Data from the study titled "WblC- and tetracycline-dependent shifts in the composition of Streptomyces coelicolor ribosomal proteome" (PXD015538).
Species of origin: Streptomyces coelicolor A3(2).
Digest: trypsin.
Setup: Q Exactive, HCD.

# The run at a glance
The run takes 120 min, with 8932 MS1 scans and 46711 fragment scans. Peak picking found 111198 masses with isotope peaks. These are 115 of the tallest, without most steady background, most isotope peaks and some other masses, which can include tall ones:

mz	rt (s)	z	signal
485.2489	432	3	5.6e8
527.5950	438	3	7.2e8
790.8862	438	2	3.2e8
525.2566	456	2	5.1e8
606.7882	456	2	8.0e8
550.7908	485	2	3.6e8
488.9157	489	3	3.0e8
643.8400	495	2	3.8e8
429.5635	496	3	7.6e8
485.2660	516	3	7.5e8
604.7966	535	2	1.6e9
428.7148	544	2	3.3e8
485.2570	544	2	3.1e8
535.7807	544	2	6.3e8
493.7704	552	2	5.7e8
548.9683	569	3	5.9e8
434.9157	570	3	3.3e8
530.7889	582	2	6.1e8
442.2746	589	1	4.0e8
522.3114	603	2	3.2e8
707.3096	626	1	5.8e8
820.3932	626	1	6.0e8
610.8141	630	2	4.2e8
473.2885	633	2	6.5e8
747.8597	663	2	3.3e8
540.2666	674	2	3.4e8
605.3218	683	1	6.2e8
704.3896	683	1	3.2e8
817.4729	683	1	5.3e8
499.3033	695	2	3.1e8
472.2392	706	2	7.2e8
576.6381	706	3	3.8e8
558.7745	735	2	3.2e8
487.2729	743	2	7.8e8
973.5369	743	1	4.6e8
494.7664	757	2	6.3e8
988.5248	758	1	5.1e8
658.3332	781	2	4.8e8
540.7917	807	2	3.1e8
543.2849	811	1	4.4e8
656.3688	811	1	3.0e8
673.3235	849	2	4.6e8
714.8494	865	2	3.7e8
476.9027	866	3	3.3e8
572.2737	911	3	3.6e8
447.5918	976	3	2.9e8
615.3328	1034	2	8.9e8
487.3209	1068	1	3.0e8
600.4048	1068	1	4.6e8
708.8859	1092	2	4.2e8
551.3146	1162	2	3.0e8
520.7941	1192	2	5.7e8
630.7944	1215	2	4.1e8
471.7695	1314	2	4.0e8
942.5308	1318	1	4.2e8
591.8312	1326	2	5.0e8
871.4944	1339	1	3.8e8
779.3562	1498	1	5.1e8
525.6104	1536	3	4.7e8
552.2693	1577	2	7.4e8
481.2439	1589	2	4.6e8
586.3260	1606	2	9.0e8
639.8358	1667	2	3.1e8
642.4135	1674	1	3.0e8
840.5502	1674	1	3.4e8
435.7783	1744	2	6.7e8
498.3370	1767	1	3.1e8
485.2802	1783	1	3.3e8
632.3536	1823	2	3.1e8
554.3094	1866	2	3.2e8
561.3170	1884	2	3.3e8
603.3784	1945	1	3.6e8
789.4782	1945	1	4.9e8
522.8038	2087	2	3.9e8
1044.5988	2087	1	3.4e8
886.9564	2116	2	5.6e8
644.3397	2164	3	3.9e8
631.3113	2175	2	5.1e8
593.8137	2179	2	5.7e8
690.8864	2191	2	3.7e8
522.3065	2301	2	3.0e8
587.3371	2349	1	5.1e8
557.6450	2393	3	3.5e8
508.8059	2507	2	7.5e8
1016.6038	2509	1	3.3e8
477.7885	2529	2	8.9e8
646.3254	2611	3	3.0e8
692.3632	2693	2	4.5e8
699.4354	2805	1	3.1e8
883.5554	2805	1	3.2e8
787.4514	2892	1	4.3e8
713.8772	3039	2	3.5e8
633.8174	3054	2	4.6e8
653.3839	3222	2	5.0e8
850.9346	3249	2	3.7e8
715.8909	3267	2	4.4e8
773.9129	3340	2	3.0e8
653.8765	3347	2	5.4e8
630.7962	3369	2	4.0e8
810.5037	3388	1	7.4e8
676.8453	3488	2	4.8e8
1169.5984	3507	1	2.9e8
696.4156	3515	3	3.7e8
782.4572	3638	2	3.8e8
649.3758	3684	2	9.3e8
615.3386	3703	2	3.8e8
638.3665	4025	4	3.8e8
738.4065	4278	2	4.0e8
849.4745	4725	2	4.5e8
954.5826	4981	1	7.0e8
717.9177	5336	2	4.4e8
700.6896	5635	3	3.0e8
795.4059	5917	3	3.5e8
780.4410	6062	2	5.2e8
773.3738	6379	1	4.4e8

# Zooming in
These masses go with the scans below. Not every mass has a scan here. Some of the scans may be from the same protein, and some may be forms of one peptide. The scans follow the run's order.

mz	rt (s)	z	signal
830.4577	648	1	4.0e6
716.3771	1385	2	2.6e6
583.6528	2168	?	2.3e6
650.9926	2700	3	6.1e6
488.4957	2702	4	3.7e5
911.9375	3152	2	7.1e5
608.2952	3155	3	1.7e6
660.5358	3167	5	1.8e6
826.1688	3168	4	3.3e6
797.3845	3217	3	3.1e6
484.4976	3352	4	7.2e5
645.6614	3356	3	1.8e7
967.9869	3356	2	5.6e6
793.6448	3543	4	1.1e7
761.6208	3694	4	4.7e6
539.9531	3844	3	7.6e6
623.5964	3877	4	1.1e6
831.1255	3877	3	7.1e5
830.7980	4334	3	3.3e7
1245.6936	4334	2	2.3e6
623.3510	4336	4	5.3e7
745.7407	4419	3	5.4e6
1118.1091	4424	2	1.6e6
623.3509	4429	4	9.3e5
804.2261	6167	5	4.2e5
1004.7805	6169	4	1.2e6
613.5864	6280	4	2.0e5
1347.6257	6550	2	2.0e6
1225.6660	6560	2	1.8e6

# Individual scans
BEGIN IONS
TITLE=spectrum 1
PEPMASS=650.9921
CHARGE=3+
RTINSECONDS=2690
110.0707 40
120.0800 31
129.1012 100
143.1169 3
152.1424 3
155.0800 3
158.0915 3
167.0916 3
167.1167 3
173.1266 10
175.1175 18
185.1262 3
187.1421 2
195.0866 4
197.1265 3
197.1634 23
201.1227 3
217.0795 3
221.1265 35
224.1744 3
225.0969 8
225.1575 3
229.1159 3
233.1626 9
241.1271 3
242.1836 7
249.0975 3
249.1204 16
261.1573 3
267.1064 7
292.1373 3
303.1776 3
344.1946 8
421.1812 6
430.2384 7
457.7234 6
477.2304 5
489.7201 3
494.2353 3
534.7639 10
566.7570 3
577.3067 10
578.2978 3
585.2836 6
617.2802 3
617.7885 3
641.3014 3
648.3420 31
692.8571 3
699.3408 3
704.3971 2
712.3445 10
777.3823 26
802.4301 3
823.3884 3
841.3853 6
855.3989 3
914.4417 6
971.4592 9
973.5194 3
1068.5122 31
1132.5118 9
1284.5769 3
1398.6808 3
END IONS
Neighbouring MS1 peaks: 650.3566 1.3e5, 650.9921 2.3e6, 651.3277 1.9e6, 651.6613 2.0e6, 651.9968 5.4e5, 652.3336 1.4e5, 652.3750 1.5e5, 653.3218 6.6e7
Top candidate: KITFIDTPGHEAFTAM[Oxidation]R - 99%
From: Translation initiation factor IF-2 (infB, Q8CJQ8)
Interpreted peaks:
110.0707  Imm-H
1068.5122  y(10)-CH4SO
648.3420  y(6)-CH4SO
120.0800  Imm-F
777.3823  y(7)-CH4SO
175.1175  y(1)
534.7639  y(10)-CH4SO^2
577.3067  y(5)-CH4SO
712.3445  y(6)
971.4592  y(9)-CH4SO
1132.5118  y(10)
430.2384  y(4)-CH4SO
242.1836  b(2)
457.7234  y(8)-CH4SO^2
841.3853  y(7)
421.1812  PGHE internal
914.4417  y(8)-CH4SO
585.2836  y(11)-CH4SO^2
477.2304  TFID internal
224.1744  b(2)-H2O
973.5194  b(9)
225.1575  b(2)-NH3
489.7201  y(8)^2
855.3989  y(15)^2
494.2353  y(4)
158.0915  y(1)-NH3
802.4301  b(7)-NH3
566.7570  y(10)^2
292.1373  PGH internal
1284.5769  y(12)-CH4SO
617.2802  y(11)^2
641.3014  y(5)

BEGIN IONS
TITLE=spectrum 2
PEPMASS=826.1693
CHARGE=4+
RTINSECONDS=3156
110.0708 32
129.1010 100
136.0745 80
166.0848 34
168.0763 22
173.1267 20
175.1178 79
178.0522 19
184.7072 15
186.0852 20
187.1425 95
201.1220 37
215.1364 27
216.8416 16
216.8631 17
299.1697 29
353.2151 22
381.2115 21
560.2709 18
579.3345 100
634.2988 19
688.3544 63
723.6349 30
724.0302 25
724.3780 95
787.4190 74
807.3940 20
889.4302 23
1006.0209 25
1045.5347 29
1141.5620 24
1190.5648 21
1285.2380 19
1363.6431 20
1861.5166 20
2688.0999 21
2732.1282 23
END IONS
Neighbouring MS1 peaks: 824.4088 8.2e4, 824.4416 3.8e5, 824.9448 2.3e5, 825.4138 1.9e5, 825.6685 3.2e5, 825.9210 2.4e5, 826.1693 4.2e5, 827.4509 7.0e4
Top candidate: KTNVIAGEAGGITQHIGAYQVATEVNDEERK as its M+3 isotope - 40% / KTN[Deamidated]VIAGEAGGITQHIGAYQVATEVNDEERK as its M+2 isotope - 15%
A deamidated peptide is hard to tell from a heavier isotope of the unmodified one.
From: Translation initiation factor IF-2 (infB, Q8CJQ8), if the peptide is right
Interpreted peaks, taking the likeliest candidate:
129.1010  y(1)-H2O
136.0745  Imm-Y
787.4190  b(16)-NH3^2
110.0708  Imm-H
889.4302  y(7)
1190.5648  y(10)
1363.6431  y(26)-NH3^2
560.2709  y(9)^2

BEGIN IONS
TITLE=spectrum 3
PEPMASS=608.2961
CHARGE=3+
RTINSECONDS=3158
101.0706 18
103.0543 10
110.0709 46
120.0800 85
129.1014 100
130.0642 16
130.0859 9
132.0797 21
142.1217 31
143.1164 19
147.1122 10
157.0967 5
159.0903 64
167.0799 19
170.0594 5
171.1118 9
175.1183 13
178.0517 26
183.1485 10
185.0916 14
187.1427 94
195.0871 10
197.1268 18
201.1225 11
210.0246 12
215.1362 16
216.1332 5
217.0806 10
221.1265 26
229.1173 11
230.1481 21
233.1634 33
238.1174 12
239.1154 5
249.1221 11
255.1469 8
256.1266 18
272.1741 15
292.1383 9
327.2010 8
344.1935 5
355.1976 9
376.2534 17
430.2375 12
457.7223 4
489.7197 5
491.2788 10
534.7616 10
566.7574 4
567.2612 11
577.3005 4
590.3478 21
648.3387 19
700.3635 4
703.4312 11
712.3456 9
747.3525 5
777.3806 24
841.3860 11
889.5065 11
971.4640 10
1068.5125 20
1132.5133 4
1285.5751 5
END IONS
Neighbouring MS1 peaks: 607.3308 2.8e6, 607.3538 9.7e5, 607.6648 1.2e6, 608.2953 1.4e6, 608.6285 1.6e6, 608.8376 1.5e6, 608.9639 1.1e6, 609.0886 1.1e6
Compared with scan 1, the neutral mass is about 128.09 Da lighter. Shared peaks include that scan's y(1), y(6), y(7), y(8)^2, y(10) and y(10)^2.
Top candidate: ITFIDTPGHEAFTAM[Oxidation]R - 90%
From: Translation initiation factor IF-2 (infB, Q8CJQ8)
Interpreted peaks:
187.1427  a(2)
120.0800  Imm-F
110.0709  Imm-H
777.3806  y(7)-CH4SO
1068.5125  y(10)-CH4SO
648.3387  y(6)-CH4SO
197.1268  b(2)-H2O
256.1266  TPG internal
215.1362  b(2)
175.1183  y(1)
238.1174  TPG-H2O internal
430.2375  y(4)-CH4SO
841.3860  y(7)
971.4640  y(9)-CH4SO
534.7616  y(10)-CH4SO^2
712.3456  y(6)
292.1383  PGH internal
489.7197  y(8)^2
344.1935  b(3)-H2O
457.7223  y(8)-CH4SO^2
566.7574  y(10)^2
1132.5133  y(10)
Probably co-isolated: TLGGIREM[Oxidation]SKVPSAVWIVDTKK (4+, m/z 608.59): y(1) 147.1122, y(3) 376.2534, y(4) 491.2788, y(5) 590.3478, y(6) 703.4312, y(7) 889.5065

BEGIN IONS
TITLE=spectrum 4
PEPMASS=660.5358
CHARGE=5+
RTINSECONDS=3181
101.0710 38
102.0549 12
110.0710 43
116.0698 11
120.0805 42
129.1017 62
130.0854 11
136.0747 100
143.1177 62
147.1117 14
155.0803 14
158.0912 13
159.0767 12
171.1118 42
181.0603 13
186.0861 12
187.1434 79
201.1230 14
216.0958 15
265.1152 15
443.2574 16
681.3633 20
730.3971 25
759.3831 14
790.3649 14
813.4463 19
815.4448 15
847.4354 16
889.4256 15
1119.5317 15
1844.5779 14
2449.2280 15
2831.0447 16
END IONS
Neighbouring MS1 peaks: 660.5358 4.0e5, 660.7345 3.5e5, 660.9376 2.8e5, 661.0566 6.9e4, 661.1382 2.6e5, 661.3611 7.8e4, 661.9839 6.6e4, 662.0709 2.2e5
Top candidate: KTNVIAGEAGGITQHIGAYQVATEVNDEERK - 60%
From: Translation initiation factor IF-2 (infB, Q8CJQ8), if the peptide is right
Interpreted peaks:
136.0747  Imm-Y
129.1017  y(1)-H2O
110.0710  Imm-H
101.0710  Imm-Q
730.3971  b(15)-H2O^2
813.4463  b(8)
443.2574  b(4)
1119.5317  y(9)
815.4448  b(17)-H2O^2
889.4256  y(7)
147.1117  y(1)
790.3649  y(6)
186.0861  AGG internal
102.0549  Imm-E
130.0854  y(1)-NH3

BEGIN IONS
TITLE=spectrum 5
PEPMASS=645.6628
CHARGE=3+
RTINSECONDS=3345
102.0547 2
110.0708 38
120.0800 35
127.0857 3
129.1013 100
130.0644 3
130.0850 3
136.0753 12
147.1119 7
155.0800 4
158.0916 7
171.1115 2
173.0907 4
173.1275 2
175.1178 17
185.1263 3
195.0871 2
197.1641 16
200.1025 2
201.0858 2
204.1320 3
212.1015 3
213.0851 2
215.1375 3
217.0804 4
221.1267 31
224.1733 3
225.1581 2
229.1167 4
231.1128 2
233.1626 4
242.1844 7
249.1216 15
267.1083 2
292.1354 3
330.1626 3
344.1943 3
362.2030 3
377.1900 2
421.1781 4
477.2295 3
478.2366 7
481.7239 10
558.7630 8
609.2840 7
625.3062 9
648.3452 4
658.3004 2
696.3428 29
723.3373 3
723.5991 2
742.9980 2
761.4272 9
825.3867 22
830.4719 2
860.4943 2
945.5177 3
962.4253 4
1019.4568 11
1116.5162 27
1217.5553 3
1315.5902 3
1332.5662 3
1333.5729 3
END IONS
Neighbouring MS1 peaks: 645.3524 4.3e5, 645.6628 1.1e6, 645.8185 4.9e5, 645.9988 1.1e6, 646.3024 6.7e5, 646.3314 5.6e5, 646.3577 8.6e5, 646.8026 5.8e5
Against scan 1, this peptide measures about 15.99 Da lighter. Recurring here: scan 1's b(2) and y(1). Shifted by that mass, divided by the ion's charge: scan 1's y(4) to 478.2366, y(5) to 625.3062, y(6) to 696.3428, y(7) to 825.3867, y(8)^2 to 481.7239.
Top candidate: KITFIDTPGHEAFTAMR - 99%
From: Translation initiation factor IF-2 (infB, Q8CJQ8)
Interpreted peaks:
110.0708  Imm-H
120.0800  Imm-F
221.1267  TF-CO internal
696.3428  y(6)
1116.5162  y(10)
825.3867  y(7)
175.1178  y(1)
249.1216  TF internal
1019.4568  y(9)
481.7239  y(8)^2
625.3062  y(5)
558.7630  y(10)^2
478.2366  y(4)
609.2840  y(11)^2
158.0916  y(1)-NH3
242.1844  b(2)
173.0907  TA internal
155.0800  PG internal
217.0804  DT internal
229.1167  ID internal
421.1781  PGHE internal
962.4253  y(8)
215.1375  IT internal
1333.5729  y(12) 13C
292.1354  PGH internal
127.0857  PG-CO internal
1217.5553  y(11)
362.2030  ITF internal
330.1626  IDT internal
723.3373  y(13)^2
224.1733  b(2)-H2O
344.1943  ITF-H2O internal
477.2295  TFID internal
1332.5662  y(12)
267.1083  HE internal
377.1900  y(3)
102.0547  Imm-E
195.0871  GH internal
225.1581  b(2)-NH3
231.1128  y(4)-NH3^2
201.0858  EA internal

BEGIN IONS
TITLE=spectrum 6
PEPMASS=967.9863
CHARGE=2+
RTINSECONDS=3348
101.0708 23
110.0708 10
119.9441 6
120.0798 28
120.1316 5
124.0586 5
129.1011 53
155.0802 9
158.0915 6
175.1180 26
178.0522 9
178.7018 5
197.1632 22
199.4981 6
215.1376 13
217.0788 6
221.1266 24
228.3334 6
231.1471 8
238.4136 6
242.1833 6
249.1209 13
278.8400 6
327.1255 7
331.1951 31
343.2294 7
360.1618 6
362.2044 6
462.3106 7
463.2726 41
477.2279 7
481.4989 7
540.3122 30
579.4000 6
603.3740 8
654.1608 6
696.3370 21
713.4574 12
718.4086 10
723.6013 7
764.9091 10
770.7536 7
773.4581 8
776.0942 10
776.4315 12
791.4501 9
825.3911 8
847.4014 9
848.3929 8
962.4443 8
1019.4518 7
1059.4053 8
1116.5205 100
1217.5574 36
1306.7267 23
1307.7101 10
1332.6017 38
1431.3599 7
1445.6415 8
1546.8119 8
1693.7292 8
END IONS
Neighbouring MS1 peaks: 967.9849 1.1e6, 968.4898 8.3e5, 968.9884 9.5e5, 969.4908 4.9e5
Same neutral mass as scan 5, in a different charge state and at about the same time. The peaks in common include that scan's b(2), y(1), y(6), y(7), y(8), y(9), y(10) and y(11).
Top candidate: KITFIDTPGHEAFTAMR - 99%
From: Translation initiation factor IF-2 (infB, Q8CJQ8)
Interpreted peaks:
1116.5205  y(10)
1332.6017  y(12)
1217.5574  y(11)
120.0798  Imm-F
175.1180  y(1)
696.3370  y(6)
718.4086  b(6)
110.0708  Imm-H
847.4014  y(15)^2
962.4443  y(8)
825.3911  y(7)
603.3740  b(5)
343.2294  b(3)
477.2279  TFID internal
1019.4518  y(9)
242.1833  b(2)
362.2044  ITF internal
158.0915  y(1)-NH3
360.1618  y(3)-NH3

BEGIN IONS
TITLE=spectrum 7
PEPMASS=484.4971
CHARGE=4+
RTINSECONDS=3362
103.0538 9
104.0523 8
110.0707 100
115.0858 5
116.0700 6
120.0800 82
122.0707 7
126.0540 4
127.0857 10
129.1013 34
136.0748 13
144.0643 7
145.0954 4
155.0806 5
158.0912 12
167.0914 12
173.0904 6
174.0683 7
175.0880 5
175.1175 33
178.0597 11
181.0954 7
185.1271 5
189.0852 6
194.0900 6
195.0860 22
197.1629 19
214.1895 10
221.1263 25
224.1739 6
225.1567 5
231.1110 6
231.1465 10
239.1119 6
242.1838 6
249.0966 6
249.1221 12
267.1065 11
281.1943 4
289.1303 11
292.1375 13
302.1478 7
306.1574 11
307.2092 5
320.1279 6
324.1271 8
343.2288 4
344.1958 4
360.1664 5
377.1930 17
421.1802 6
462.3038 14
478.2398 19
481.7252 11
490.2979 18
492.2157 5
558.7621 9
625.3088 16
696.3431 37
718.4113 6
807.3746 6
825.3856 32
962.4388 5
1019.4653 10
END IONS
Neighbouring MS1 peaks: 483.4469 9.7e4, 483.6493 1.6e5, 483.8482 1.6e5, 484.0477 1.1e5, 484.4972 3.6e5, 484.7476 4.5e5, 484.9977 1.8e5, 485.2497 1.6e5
Same neutral mass as scan 6, in a different charge state and at about the same time. The peaks in common include scan 6's b(2), b(3), b(6), y(1), y(6), y(7), y(8) and y(9).
Top candidate: KITFIDTPGHEAFTAMR - 99%
From: Translation initiation factor IF-2 (infB, Q8CJQ8)
Interpreted peaks:
110.0707  Imm-H
120.0800  Imm-F
696.3431  y(6)
175.1175  y(1)
825.3856  y(7)
221.1263  TF-CO internal
195.0860  GH internal
478.2398  y(4)
490.2979  b(4)
377.1930  y(3)
625.3088  y(5)
462.3038  a(4)
292.1375  PGH internal
249.1221  TF internal
158.0912  y(1)-NH3
167.0914  GH-CO internal
481.7252  y(8)^2
267.1065  HE internal
306.1574  y(2)
289.1303  y(2)-NH3
127.0857  PG-CO internal
1019.4653  y(9)
214.1895  a(2)
558.7621  y(10)^2
324.1271  GHE internal
104.0523  Imm-M
249.0966  HE-H2O internal
718.4113  b(6)
231.1110  y(4)-NH3^2
173.0904  TA internal
242.1838  b(2)
239.1119  HE-CO internal
421.1802  PGHE internal
224.1739  b(2)-H2O
807.3746  y(7)-H2O
492.2157  PGHEA internal
155.0806  PG internal
360.1664  y(3)-NH3
225.1567  b(2)-NH3
962.4388  y(8)
343.2288  b(3)
145.0954  TA-CO internal

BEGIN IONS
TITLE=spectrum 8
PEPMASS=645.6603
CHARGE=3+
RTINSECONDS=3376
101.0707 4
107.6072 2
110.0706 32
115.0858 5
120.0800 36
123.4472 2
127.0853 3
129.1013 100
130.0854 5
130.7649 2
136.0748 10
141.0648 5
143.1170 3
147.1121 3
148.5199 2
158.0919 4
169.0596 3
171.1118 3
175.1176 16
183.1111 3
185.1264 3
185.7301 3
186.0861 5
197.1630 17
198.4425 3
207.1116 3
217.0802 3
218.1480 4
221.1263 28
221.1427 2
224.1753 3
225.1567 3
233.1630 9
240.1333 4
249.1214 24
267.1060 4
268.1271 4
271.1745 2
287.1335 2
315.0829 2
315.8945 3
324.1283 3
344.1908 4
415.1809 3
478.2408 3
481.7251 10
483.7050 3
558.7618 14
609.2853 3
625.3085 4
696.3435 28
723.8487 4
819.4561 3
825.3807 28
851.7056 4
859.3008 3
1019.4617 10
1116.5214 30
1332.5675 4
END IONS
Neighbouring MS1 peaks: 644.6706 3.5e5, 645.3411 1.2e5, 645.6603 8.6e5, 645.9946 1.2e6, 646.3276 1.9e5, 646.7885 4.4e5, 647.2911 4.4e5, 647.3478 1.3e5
Same neutral mass as scan 7, at another charge and at about the same time. Recurring here: that scan's y(1), y(4), y(5), y(6), y(7), y(8)^2, y(9) and y(10)^2.
Top candidate: KITFIDTPGHEAFTAMR - 99%
From: Translation initiation factor IF-2 (infB, Q8CJQ8)
Interpreted peaks:
120.0800  Imm-F
110.0706  Imm-H
1116.5214  y(10)
221.1263  TF-CO internal
825.3807  y(7)
696.3435  y(6)
249.1214  TF internal
175.1176  y(1)
558.7618  y(10)^2
481.7251  y(8)^2
1019.4617  y(9)
158.0919  y(1)-NH3
625.3085  y(5)
267.1060  HE internal
609.2853  y(11)^2
224.1753  b(2)-H2O
217.0802  DT internal
225.1567  b(2)-NH3
819.4561  b(7)
478.2408  y(4)
324.1283  GHE internal

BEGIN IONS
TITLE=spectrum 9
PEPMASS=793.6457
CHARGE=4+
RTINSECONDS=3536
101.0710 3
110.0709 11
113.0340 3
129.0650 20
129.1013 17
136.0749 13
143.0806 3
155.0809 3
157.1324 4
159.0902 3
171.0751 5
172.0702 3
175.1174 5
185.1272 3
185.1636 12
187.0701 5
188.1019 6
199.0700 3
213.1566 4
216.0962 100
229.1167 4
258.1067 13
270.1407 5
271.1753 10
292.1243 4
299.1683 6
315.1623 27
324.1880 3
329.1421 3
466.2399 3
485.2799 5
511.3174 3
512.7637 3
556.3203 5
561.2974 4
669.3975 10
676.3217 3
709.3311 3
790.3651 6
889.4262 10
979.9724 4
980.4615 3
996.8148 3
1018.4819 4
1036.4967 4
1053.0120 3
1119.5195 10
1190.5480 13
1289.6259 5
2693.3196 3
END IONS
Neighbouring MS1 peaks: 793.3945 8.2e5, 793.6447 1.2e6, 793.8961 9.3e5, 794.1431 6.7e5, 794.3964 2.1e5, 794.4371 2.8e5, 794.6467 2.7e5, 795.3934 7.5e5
Top candidate: TNVIAGEAGGITQHIGAYQVATEVNDEERK as its M+1 isotope - 90%
From: Translation initiation factor IF-2 (infB, Q8CJQ8)
Interpreted peaks:
216.0962  b(2)
315.1623  b(3)
129.0650  AG internal
129.1013  y(1)-H2O
1190.5480  y(10)
136.0749  Imm-Y
258.1067  AGE internal
185.1636  VI-CO internal
110.0709  Imm-H
889.4262  y(7)
1119.5195  y(9)
790.3651  y(6)
188.1019  a(2)
299.1683  QVA internal
187.0701  GE internal
1289.6259  y(11)
1018.4819  y(8)
979.9724  y(17)^2
561.2974  y(4)
157.1324  IA-CO internal
229.1167  EV internal
213.1566  VI internal
199.0700  b(2)-NH3
329.1421  VND internal
101.0710  Imm-Q
676.3217  y(5)
185.1272  IA internal

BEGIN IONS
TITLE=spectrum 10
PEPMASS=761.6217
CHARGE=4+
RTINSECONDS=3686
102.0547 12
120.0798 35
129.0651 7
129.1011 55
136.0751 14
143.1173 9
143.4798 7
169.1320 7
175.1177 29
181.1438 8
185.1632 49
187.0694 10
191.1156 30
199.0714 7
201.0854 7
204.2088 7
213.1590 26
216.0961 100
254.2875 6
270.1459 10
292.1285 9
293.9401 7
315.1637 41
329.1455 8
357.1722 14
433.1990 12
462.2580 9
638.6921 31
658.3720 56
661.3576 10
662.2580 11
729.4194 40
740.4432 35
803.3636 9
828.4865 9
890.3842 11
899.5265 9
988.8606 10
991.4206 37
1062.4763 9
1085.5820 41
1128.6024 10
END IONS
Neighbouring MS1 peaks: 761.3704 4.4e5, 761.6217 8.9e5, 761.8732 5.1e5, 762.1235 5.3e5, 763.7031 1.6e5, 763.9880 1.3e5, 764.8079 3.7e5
Top candidate: TNVIAGEAGGITQHIGAYQVATEVNDEER as its M+1 isotope - 90%
From: Translation initiation factor IF-2 (infB, Q8CJQ8)
Interpreted peaks:
216.0961  b(2)
315.1637  b(3)
991.4206  y(8)
175.1177  y(1)
136.0751  Imm-Y
102.0547  Imm-E
433.1990  y(3)
890.3842  y(7)
662.2580  y(5)
292.1285  GAY internal
1062.4763  y(9)
329.1455  VND internal
199.0714  b(2)-NH3

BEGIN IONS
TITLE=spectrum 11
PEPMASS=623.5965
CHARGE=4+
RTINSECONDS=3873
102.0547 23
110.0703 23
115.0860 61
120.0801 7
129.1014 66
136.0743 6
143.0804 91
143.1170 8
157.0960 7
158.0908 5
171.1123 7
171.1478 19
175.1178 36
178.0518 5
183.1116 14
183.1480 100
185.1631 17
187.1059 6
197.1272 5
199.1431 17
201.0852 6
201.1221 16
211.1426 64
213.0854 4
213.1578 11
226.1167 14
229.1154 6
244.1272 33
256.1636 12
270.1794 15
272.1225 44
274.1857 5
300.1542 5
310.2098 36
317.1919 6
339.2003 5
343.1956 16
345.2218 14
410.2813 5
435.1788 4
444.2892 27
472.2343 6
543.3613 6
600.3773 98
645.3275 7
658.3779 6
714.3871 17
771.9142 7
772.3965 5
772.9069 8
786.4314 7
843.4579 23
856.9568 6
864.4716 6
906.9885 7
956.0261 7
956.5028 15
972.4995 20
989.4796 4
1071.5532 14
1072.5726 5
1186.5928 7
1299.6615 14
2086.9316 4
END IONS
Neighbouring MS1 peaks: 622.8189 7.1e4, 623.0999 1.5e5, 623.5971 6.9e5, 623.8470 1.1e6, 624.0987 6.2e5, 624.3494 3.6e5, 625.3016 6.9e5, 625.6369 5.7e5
Top candidate: AAEVPIVVAVN[Deamidated]KIDVEGADPTKVR - 98%
From: Translation initiation factor IF-2 (infB, Q8CJQ8)
Interpreted peaks:
600.3773  y(5)
143.0804  b(2)
115.0860  a(2)
272.1225  b(3)
175.1178  y(1)
310.2098  VPI internal
244.1272  a(3)
843.4579  y(8)
102.0547  Imm-E
972.4995  y(9)
714.3871  y(13)^2
343.1956  VN[Deamidated]K internal
270.1794  VVA internal
1299.6615  y(12)
771.9142  y(14)^2
786.4314  y(7)
1186.5928  y(11)
956.0261  y(18)^2
856.9568  y(16)^2
472.2343  N[Deamidated]KID internal
300.1542  AEV internal
274.1857  y(2)
158.0908  y(1)-NH3

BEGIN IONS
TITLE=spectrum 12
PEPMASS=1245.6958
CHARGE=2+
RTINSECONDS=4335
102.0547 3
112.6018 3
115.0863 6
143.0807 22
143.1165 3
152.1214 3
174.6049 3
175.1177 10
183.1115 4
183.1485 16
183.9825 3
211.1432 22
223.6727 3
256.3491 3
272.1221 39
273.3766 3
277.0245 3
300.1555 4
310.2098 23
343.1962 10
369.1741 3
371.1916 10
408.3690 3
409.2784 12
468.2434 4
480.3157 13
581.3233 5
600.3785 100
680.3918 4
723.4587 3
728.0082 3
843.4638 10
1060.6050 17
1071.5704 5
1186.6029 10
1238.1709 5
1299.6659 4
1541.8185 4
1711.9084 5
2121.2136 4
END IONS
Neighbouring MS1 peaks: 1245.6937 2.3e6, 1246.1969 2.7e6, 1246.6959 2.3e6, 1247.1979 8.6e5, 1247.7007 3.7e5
Compared with scan 11, this peptide measures about 0.98 Da lighter. Recurring here: that scan's b(2), b(3), y(1), y(5), y(8) and y(11).
Top candidate: AAEVPIVVAVNKIDVEGADPTKVR - 99%
From: Translation initiation factor IF-2 (infB, Q8CJQ8)
Interpreted peaks:
600.3785  y(5)
272.1221  b(3)
310.2098  VPI internal
143.0807  b(2)
211.1432  PI internal
1060.6050  y(20)^2
183.1485  PI-CO internal
480.3157  PIVVA internal
409.2784  VPIV internal
1186.6029  y(11)
175.1177  y(1)
371.1916  b(4)
843.4638  y(8)
343.1962  a(4)
115.0863  a(2)
1711.9084  y(16)
1071.5704  y(10)
581.3233  b(6)
680.3918  b(7)
468.2434  b(5)
1541.8185  y(14)
300.1555  AEV internal
102.0547  Imm-E

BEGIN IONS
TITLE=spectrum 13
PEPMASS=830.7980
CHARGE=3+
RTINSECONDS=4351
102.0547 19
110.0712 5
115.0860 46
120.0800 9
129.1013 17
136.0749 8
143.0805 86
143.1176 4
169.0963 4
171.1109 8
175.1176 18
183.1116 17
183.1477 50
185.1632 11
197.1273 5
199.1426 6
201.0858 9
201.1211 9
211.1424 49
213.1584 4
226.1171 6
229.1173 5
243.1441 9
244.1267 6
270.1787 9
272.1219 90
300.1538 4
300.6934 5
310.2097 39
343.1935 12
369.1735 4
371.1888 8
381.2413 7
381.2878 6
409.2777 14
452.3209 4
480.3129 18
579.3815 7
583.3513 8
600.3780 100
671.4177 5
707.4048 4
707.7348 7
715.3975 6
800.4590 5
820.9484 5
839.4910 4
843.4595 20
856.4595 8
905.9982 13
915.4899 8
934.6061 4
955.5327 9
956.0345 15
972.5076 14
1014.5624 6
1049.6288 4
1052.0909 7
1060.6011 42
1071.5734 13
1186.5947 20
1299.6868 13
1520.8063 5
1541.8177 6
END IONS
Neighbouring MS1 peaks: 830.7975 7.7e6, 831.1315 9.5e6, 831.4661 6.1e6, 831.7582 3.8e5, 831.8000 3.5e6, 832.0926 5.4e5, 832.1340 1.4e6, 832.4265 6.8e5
Same neutral mass as scan 12, at another charge and at about the same time. Shared peaks include scan 12's b(4), y(1), y(5), y(8), y(10), y(11), y(14) and y(20)^2.
Top candidate: AAEVPIVVAVNKIDVEGADPTKVR - 99%
From: Translation initiation factor IF-2 (infB, Q8CJQ8)
Interpreted peaks:
600.3780  y(5)
272.1219  b(3)
143.0805  b(2)
183.1477  PI-CO internal
211.1424  PI internal
115.0860  a(2)
1060.6011  y(20)^2
310.2097  VPI internal
843.4595  y(8)
1186.5947  y(11)
102.0547  Imm-E
175.1176  y(1)
480.3129  PIVVA internal
956.0345  y(18)^2 13C
409.2777  VPIV internal
972.5076  y(9)
1071.5734  y(10)
1299.6868  y(12)
905.9982  y(17)^2
343.1935  a(4)
185.1632  IV-CO internal
270.1787  VVA internal
955.5327  y(18)^2
243.1441  NK internal
201.1211  EV-CO internal
201.0858  AE internal
856.4595  y(16)^2
171.1109  VA internal
371.1888  b(4)
583.3513  y(5)-NH3
579.3815  PIVVAV internal
1052.0909  y(20)-NH3^2
1541.8177  y(14)
244.1267  a(3)
199.1426  VV internal
715.3975  y(6)
820.9484  y(15)^2
197.1273  VP internal
229.1173  EV internal
300.6934  y(5)^2
143.1176  VA-CO internal
300.1538  AEV internal
213.1584  IV internal

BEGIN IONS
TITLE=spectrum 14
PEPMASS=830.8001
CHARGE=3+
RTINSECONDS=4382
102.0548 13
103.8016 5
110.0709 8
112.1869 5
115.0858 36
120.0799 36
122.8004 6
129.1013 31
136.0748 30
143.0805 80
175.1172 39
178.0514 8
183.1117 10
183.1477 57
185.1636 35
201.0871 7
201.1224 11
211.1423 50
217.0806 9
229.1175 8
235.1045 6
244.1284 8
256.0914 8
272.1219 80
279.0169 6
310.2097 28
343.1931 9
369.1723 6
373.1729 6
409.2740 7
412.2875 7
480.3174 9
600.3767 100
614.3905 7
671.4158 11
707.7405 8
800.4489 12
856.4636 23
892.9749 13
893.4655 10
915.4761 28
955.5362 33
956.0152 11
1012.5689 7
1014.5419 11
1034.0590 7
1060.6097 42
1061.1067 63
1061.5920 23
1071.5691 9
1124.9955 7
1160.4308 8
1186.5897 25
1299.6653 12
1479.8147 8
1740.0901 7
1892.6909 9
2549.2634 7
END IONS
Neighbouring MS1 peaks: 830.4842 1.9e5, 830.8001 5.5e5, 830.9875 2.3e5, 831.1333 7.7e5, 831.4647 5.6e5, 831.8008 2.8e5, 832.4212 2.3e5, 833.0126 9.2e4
The same neutral mass as scan 12, at another charge. The peaks in common include scan 12's b(2), b(3), y(1), y(5), y(10) and y(11).
Top candidate: AAEVPIVVAVNKIDVEGADPTKVR - 90%
From: Translation initiation factor IF-2 (infB, Q8CJQ8)
Interpreted peaks:
600.3767  y(5)
143.0805  b(2)
272.1219  b(3)
183.1477  PI-CO internal
211.1423  PI internal
175.1172  y(1)
115.0858  a(2)
955.5362  y(18)^2
310.2097  VPI internal
1186.5897  y(11)
856.4636  y(16)^2
102.0548  Imm-E
201.1224  EV-CO internal
1071.5691  y(10)
480.3174  PIVVA internal
229.1175  EV internal
244.1284  a(3)
201.0871  AE internal
409.2740  VPIV internal

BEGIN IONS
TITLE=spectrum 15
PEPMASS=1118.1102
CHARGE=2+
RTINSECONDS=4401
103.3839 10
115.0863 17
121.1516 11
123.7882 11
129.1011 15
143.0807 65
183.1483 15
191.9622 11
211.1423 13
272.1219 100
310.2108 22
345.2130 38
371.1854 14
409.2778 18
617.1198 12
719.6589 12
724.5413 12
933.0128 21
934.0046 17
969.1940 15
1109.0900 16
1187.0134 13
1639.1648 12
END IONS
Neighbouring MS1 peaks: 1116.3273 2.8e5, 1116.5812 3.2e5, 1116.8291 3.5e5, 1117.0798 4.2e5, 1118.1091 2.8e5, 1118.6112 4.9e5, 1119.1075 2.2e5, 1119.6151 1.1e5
Compared with scan 13, this peptide measures about 255.17 Da lighter. The peaks in common include that scan's b(2), b(3) and b(4). Moved by the same mass, divided by the ion's charge: that scan's y(5) to 345.2130 (y(3) here), y(20)^2 to 933.0128 (y(18)^2 here).
Top candidate: AAEVPIVVAVNKIDVEGADPTK - 60%
From: Translation initiation factor IF-2 (infB, Q8CJQ8), if the peptide is right
Interpreted peaks:
272.1219  b(3)
143.0807  b(2)
345.2130  y(3)
310.2108  VPI internal
933.0128  y(18)^2
409.2778  VPIV internal
115.0863  a(2)
1109.0900  p-H2O^2
183.1483  PI-CO internal
129.1011  y(1)-H2O
371.1854  b(4)
211.1423  PI internal

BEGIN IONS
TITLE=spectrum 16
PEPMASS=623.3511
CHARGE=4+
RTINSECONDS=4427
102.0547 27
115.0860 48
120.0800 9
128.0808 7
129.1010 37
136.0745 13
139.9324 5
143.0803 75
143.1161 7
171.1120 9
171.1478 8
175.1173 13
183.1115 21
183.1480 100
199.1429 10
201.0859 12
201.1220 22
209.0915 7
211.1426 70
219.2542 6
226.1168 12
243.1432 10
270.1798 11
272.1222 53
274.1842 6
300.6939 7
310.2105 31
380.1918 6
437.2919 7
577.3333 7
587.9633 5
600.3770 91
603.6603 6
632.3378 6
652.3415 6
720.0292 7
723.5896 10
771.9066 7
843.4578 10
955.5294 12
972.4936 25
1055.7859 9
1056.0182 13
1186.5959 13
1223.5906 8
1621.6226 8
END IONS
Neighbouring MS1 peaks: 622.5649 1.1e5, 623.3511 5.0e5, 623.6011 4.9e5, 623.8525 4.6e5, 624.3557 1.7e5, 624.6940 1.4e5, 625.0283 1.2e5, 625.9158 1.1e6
The same neutral mass as scan 12, at another charge, but 2 min later. The peaks in common include scan 12's b(2), b(3), y(1), y(5), y(8) and y(11).
Top candidate: AAEVPIVVAVNKIDVEGADPTKVR - 90%
From: Translation initiation factor IF-2 (infB, Q8CJQ8)
Interpreted peaks:
600.3770  y(5)
143.0803  b(2)
272.1222  b(3)
115.0860  a(2)
310.2105  VPI internal
102.0547  Imm-E
972.4936  y(9)
175.1173  y(1)
1186.5959  y(11)
955.5294  y(18)^2
270.1798  VVA internal
843.4578  y(8)
300.6939  y(5)^2
274.1842  y(2)

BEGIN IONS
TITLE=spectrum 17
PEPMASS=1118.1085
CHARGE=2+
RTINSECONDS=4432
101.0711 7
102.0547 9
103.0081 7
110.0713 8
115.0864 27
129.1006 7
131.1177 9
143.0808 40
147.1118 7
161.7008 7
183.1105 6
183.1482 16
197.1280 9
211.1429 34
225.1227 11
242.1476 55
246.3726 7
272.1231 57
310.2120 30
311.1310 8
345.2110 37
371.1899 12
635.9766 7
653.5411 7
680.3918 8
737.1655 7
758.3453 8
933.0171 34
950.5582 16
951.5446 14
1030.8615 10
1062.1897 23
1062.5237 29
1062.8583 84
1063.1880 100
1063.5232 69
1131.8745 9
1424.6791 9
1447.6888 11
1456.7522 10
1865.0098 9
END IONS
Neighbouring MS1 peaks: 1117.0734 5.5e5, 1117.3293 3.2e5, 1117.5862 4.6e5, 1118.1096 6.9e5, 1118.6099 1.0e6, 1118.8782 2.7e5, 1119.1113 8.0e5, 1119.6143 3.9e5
Compared with scan 13, this peptide measures about 255.17 Da lighter. Recurring here: scan 13's b(2), b(3) and b(4). Shifted by that mass, divided by the ion's charge: that scan's y(5) to 345.2110 (y(3) here), y(20)^2 to 933.0171 (y(18)^2 here).
Top candidate: AAEVPIVVAVNKIDVEGADPTK - 90%
From: Translation initiation factor IF-2 (infB, Q8CJQ8)
Interpreted peaks:
272.1231  b(3)
143.0808  b(2)
345.2110  y(3)
933.0171  y(18)^2
310.2120  VPI internal
115.0864  a(2)
371.1899  b(4)
1456.7522  y(14)
1865.0098  y(18)
102.0547  Imm-E
680.3918  b(7)
129.1006  y(1)-H2O
147.1118  y(1)

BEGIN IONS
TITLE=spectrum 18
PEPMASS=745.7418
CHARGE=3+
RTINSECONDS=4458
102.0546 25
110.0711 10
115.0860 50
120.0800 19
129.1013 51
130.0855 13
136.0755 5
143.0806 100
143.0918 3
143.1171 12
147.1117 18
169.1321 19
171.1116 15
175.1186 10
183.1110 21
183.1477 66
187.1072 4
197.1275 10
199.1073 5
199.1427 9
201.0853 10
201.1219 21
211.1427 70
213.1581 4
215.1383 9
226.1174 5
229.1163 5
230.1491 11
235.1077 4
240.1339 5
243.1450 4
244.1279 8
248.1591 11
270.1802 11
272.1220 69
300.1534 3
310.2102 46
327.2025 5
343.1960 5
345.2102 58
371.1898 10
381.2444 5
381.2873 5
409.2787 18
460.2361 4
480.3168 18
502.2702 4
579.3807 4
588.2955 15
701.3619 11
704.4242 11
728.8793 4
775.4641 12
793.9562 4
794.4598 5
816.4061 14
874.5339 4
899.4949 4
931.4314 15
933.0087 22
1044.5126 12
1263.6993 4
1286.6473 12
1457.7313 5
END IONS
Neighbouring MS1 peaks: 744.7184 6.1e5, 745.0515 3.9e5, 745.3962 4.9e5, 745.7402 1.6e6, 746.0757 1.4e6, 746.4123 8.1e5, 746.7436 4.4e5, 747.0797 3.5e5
The same neutral mass as scan 17, at another charge and at about the same time. Shared peaks include scan 17's b(2), b(3), b(4), y(1), y(3) and y(18)^2.
Top candidate: AAEVPIVVAVNKIDVEGADPTK - 99%
From: Translation initiation factor IF-2 (infB, Q8CJQ8)
Interpreted peaks:
143.0806  b(2)
211.1427  PI internal
272.1220  b(3)
183.1477  PI-CO internal
345.2102  y(3)
129.1013  y(1)-H2O
115.0860  a(2)
310.2102  VPI internal
102.0546  Imm-E
933.0087  y(18)^2
201.1219  EV-CO internal
169.1321  VP-CO internal
480.3168  PIVVA internal
147.1117  y(1)
409.2787  VPIV internal
171.1116  VA internal
931.4314  y(9)
588.2955  y(6)
816.4061  y(8)
130.0855  y(1)-NH3
1286.6473  y(12)
1044.5126  y(10)
143.1171  VA-CO internal
248.1591  y(2)
270.1802  VVA internal
230.1491  y(2)-H2O
371.1898  b(4)
197.1275  VP internal
201.0853  AE internal
199.1427  VV internal
244.1279  a(3)
229.1163  EV internal
343.1960  a(4)
199.1073  PT internal
327.2025  y(3)-H2O
728.8793  y(14)^2
243.1450  NK internal
460.2361  y(4)
579.3807  PIVVAV internal
213.1581  IV internal
300.1534  AEV internal

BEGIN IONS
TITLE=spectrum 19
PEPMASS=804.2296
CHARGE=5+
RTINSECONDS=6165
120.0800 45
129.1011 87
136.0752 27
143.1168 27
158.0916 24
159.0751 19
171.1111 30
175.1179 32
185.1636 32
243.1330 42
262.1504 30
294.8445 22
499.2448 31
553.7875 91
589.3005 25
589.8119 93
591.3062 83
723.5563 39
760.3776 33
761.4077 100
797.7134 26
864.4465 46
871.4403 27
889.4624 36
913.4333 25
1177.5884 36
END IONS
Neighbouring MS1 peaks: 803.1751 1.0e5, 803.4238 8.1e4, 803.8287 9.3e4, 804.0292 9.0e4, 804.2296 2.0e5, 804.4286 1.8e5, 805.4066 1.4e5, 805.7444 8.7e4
Top candidate: QGLHIDSLLEAVVLTADASLDLRANPVQDAQGISIESR as its M+2 isotope - 50% / QGLHIDSLLEAVVLTADASLDLRAN[Deamidated]PVQDAQGISIESR as its M+1 isotope - 5%
A deamidated peptide is hard to tell from a heavier isotope of the unmodified one.
From: Translation initiation factor IF-2 (infB, Q8CJQ8), if the peptide is right
Interpreted peaks, taking the likeliest candidate:
761.4077  y(7)
553.7875  b(10)^2
591.3062  y(5)
864.4465  b(8)
243.1330  LE internal
889.4624  y(8)
1177.5884  b(11)
175.1179  y(1)
262.1504  y(2)
171.1111  GL internal
143.1168  GL-CO internal
871.4403  y(8)-H2O
589.3005  b(11)^2
158.0916  a(2)
159.0751  AS internal

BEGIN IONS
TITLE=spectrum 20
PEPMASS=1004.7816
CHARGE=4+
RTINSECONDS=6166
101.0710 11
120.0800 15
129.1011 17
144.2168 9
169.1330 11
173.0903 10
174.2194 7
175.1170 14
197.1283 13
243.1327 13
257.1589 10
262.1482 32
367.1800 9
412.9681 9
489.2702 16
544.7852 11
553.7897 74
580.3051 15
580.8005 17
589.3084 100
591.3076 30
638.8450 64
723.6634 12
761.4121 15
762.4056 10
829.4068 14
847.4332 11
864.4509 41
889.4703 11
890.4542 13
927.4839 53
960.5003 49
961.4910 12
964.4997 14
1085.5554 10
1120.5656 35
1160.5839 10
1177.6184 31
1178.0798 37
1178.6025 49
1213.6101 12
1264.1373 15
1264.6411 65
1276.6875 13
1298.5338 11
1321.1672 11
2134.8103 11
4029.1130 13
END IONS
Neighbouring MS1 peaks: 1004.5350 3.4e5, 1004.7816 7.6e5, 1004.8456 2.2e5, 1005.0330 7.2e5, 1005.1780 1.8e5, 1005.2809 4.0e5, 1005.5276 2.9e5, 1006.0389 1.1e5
Top candidate: QGLHIDSLLEAVVLTADASLDLRANPVQDAQGISIESR as its M+1 isotope - 90%
From: Translation initiation factor IF-2 (infB, Q8CJQ8)
Interpreted peaks:
589.3084  b(11)^2
553.7897  b(10)^2
1264.6411  y(24)^2 13C
638.8450  b(12)^2
927.4839  y(17)^2
960.5003  y(9)
864.4509  b(8)
1178.0798  y(22)^2
1120.5656  y(21)^2
262.1482  y(2)
1177.6184  b(11)
591.3076  y(5)
580.8005  b(11)-NH3^2
489.2702  b(9)^2
580.3051  b(11)-H2O^2
1264.1373  y(24)^2
761.4121  y(7)
175.1170  y(1)
1276.6875  b(12)
197.1283  PV internal
243.1327  LE internal
1213.6101  y(23)^2
101.0710  a(1)
847.4332  b(8)-NH3
889.4703  y(8)
169.1330  PV-CO internal
544.7852  b(10)-H2O^2
1085.5554  b(31)^3
1160.5839  b(11)-NH3
173.0903  TA internal
367.1800  b(7)-H2O^2

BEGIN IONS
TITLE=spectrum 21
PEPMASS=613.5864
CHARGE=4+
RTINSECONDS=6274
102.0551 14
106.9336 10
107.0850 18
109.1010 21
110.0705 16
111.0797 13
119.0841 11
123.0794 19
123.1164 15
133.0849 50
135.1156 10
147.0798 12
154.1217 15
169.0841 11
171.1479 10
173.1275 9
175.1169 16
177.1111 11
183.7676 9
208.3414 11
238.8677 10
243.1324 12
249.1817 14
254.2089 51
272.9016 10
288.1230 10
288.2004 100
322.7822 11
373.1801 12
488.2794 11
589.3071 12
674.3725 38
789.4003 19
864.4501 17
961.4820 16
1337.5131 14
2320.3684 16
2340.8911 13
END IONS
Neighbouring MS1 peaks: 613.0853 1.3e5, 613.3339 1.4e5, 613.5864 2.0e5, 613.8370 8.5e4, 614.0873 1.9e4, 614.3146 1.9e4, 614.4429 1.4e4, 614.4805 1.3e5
Top candidate: QGLHIDSLLEAVVLTADASLDLR as its M+2 isotope - 90%
From: Translation initiation factor IF-2 (infB, Q8CJQ8)
Interpreted peaks:
288.2004  y(2)
674.3725  y(6)
789.4003  y(7)
864.4501  b(8)
961.4820  y(9)
175.1169  y(1)
110.0705  Imm-H
102.0551  Imm-E
589.3071  b(11)^2

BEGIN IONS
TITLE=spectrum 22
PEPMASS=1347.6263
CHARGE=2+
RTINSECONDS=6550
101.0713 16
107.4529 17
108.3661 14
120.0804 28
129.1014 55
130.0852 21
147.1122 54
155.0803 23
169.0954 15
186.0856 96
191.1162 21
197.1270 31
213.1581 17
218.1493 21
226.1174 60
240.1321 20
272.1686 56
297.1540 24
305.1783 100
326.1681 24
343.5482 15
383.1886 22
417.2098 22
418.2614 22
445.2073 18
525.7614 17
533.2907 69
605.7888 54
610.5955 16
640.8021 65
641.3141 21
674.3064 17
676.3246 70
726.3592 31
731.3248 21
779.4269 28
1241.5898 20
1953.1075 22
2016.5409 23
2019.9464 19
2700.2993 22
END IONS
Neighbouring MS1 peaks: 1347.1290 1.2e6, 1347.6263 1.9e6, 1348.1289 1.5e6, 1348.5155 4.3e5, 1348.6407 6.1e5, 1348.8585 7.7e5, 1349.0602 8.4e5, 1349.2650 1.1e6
Top candidate: GQLTEYGLVAEEYGGDTMFVDISAK as its M+1 isotope - 90%
From: Translation initiation factor IF-2 (infB, Q8CJQ8)
Interpreted peaks:
305.1783  y(3)
186.0856  b(2)
533.2907  y(5)
129.1014  y(1)-H2O
147.1122  y(1)
120.0804  Imm-F
779.4269  y(7)
383.1886  b(4)-NH3
418.2614  y(4)
130.0852  y(1)-NH3
218.1493  y(2)
674.3064  b(6)-H2O
101.0713  Imm-Q

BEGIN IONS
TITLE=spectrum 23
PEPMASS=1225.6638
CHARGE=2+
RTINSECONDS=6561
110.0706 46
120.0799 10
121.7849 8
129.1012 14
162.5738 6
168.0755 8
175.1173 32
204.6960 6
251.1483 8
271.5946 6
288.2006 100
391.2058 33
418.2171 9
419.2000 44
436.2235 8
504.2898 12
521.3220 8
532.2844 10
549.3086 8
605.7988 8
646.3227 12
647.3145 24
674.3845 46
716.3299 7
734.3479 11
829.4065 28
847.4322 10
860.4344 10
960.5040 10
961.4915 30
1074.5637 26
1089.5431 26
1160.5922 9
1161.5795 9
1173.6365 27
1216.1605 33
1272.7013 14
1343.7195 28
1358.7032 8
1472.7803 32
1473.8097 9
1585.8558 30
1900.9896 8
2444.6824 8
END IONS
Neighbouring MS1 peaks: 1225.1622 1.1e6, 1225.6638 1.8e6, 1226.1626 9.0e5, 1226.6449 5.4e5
Top candidate: QGLHIDSLLEAVVLTADASLDLR as its M+1 isotope - 99%
From: Translation initiation factor IF-2 (infB, Q8CJQ8)
Interpreted peaks:
288.2006  y(2)
110.0706  Imm-H
674.3845  y(6)
419.2000  b(4)-NH3
1216.1605  p-H2O^2
1472.7803  y(14)
175.1173  y(1)
1585.8558  y(15)
961.4915  y(9)
1343.7195  y(13)
1173.6365  y(11)
1074.5637  y(10)
1089.5431  b(10)-NH3
647.3145  b(6)-NH3
1272.7013  y(12)
646.3227  b(6)-H2O
734.3479  b(7)-NH3
532.2844  b(5)-NH3
960.5040  b(9)-NH3
860.4344  y(8)
847.4322  b(8)-NH3
418.2171  b(4)-H2O
1160.5922  b(11)-NH3
251.1483  LH internal
168.0755  b(2)-H2O
1358.7032  b(13)-NH3
436.2235  b(4)
549.3086  b(5)
1900.9896  y(18)

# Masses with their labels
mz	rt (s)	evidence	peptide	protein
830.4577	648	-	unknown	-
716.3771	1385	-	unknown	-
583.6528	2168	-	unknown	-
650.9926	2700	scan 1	KITFIDTPGHEAFTAM[Oxidation]R	infB
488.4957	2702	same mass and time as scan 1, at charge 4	KITFIDTPGHEAFTAM[Oxidation]R	infB
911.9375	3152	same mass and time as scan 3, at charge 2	ITFIDTPGHEAFTAM[Oxidation]R	infB
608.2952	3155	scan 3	ITFIDTPGHEAFTAM[Oxidation]R	infB
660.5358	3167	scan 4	KTNVIAGEAGGITQHIGAYQVATEVNDEERK (uncertain)	infB, if the peptide is right
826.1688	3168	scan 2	KTNVIAGEAGGITQHIGAYQVATEVNDEERK as its M+3 isotope (only a guess)	infB, if the peptide is right
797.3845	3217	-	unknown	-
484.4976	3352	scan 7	KITFIDTPGHEAFTAMR	infB
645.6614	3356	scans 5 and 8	KITFIDTPGHEAFTAMR	infB
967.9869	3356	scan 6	KITFIDTPGHEAFTAMR	infB
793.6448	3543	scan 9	TNVIAGEAGGITQHIGAYQVATEVNDEERK as its M+1 isotope	infB
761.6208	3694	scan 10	TNVIAGEAGGITQHIGAYQVATEVNDEER as its M+1 isotope	infB
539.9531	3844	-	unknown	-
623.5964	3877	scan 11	AAEVPIVVAVN[Deamidated]KIDVEGADPTKVR	infB
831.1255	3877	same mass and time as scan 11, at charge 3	AAEVPIVVAVN[Deamidated]KIDVEGADPTKVR	infB
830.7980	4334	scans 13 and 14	AAEVPIVVAVNKIDVEGADPTKVR	infB
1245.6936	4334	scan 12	AAEVPIVVAVNKIDVEGADPTKVR	infB
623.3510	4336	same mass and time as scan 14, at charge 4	AAEVPIVVAVNKIDVEGADPTKVR	infB
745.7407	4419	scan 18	AAEVPIVVAVNKIDVEGADPTK	infB
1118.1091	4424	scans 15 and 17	AAEVPIVVAVNKIDVEGADPTK	infB
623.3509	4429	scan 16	AAEVPIVVAVNKIDVEGADPTKVR	infB
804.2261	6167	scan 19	QGLHIDSLLEAVVLTADASLDLRANPVQDAQGISIESR as its M+2 isotope (uncertain)	infB, if the peptide is right
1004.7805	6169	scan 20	QGLHIDSLLEAVVLTADASLDLRANPVQDAQGISIESR as its M+1 isotope	infB
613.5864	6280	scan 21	QGLHIDSLLEAVVLTADASLDLR as its M+2 isotope	infB
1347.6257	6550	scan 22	GQLTEYGLVAEEYGGDTMFVDISAK as its M+1 isotope	infB
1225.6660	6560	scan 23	QGLHIDSLLEAVVLTADASLDLR as its M+1 isotope	infB

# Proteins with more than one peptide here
- Scans 1, 3, 5, 6, 7, 8, 9, 10, 11, 12, 13, 14, 16, 17, 18, 20, 21, 22 and 23: 9 peptides of Translation initiation factor IF-2 (infB, Q8CJQ8). These scans cover residues 551-596 and 629-715 of its 1033 residues. Scans 2, 4, 15 and 19 may belong here too.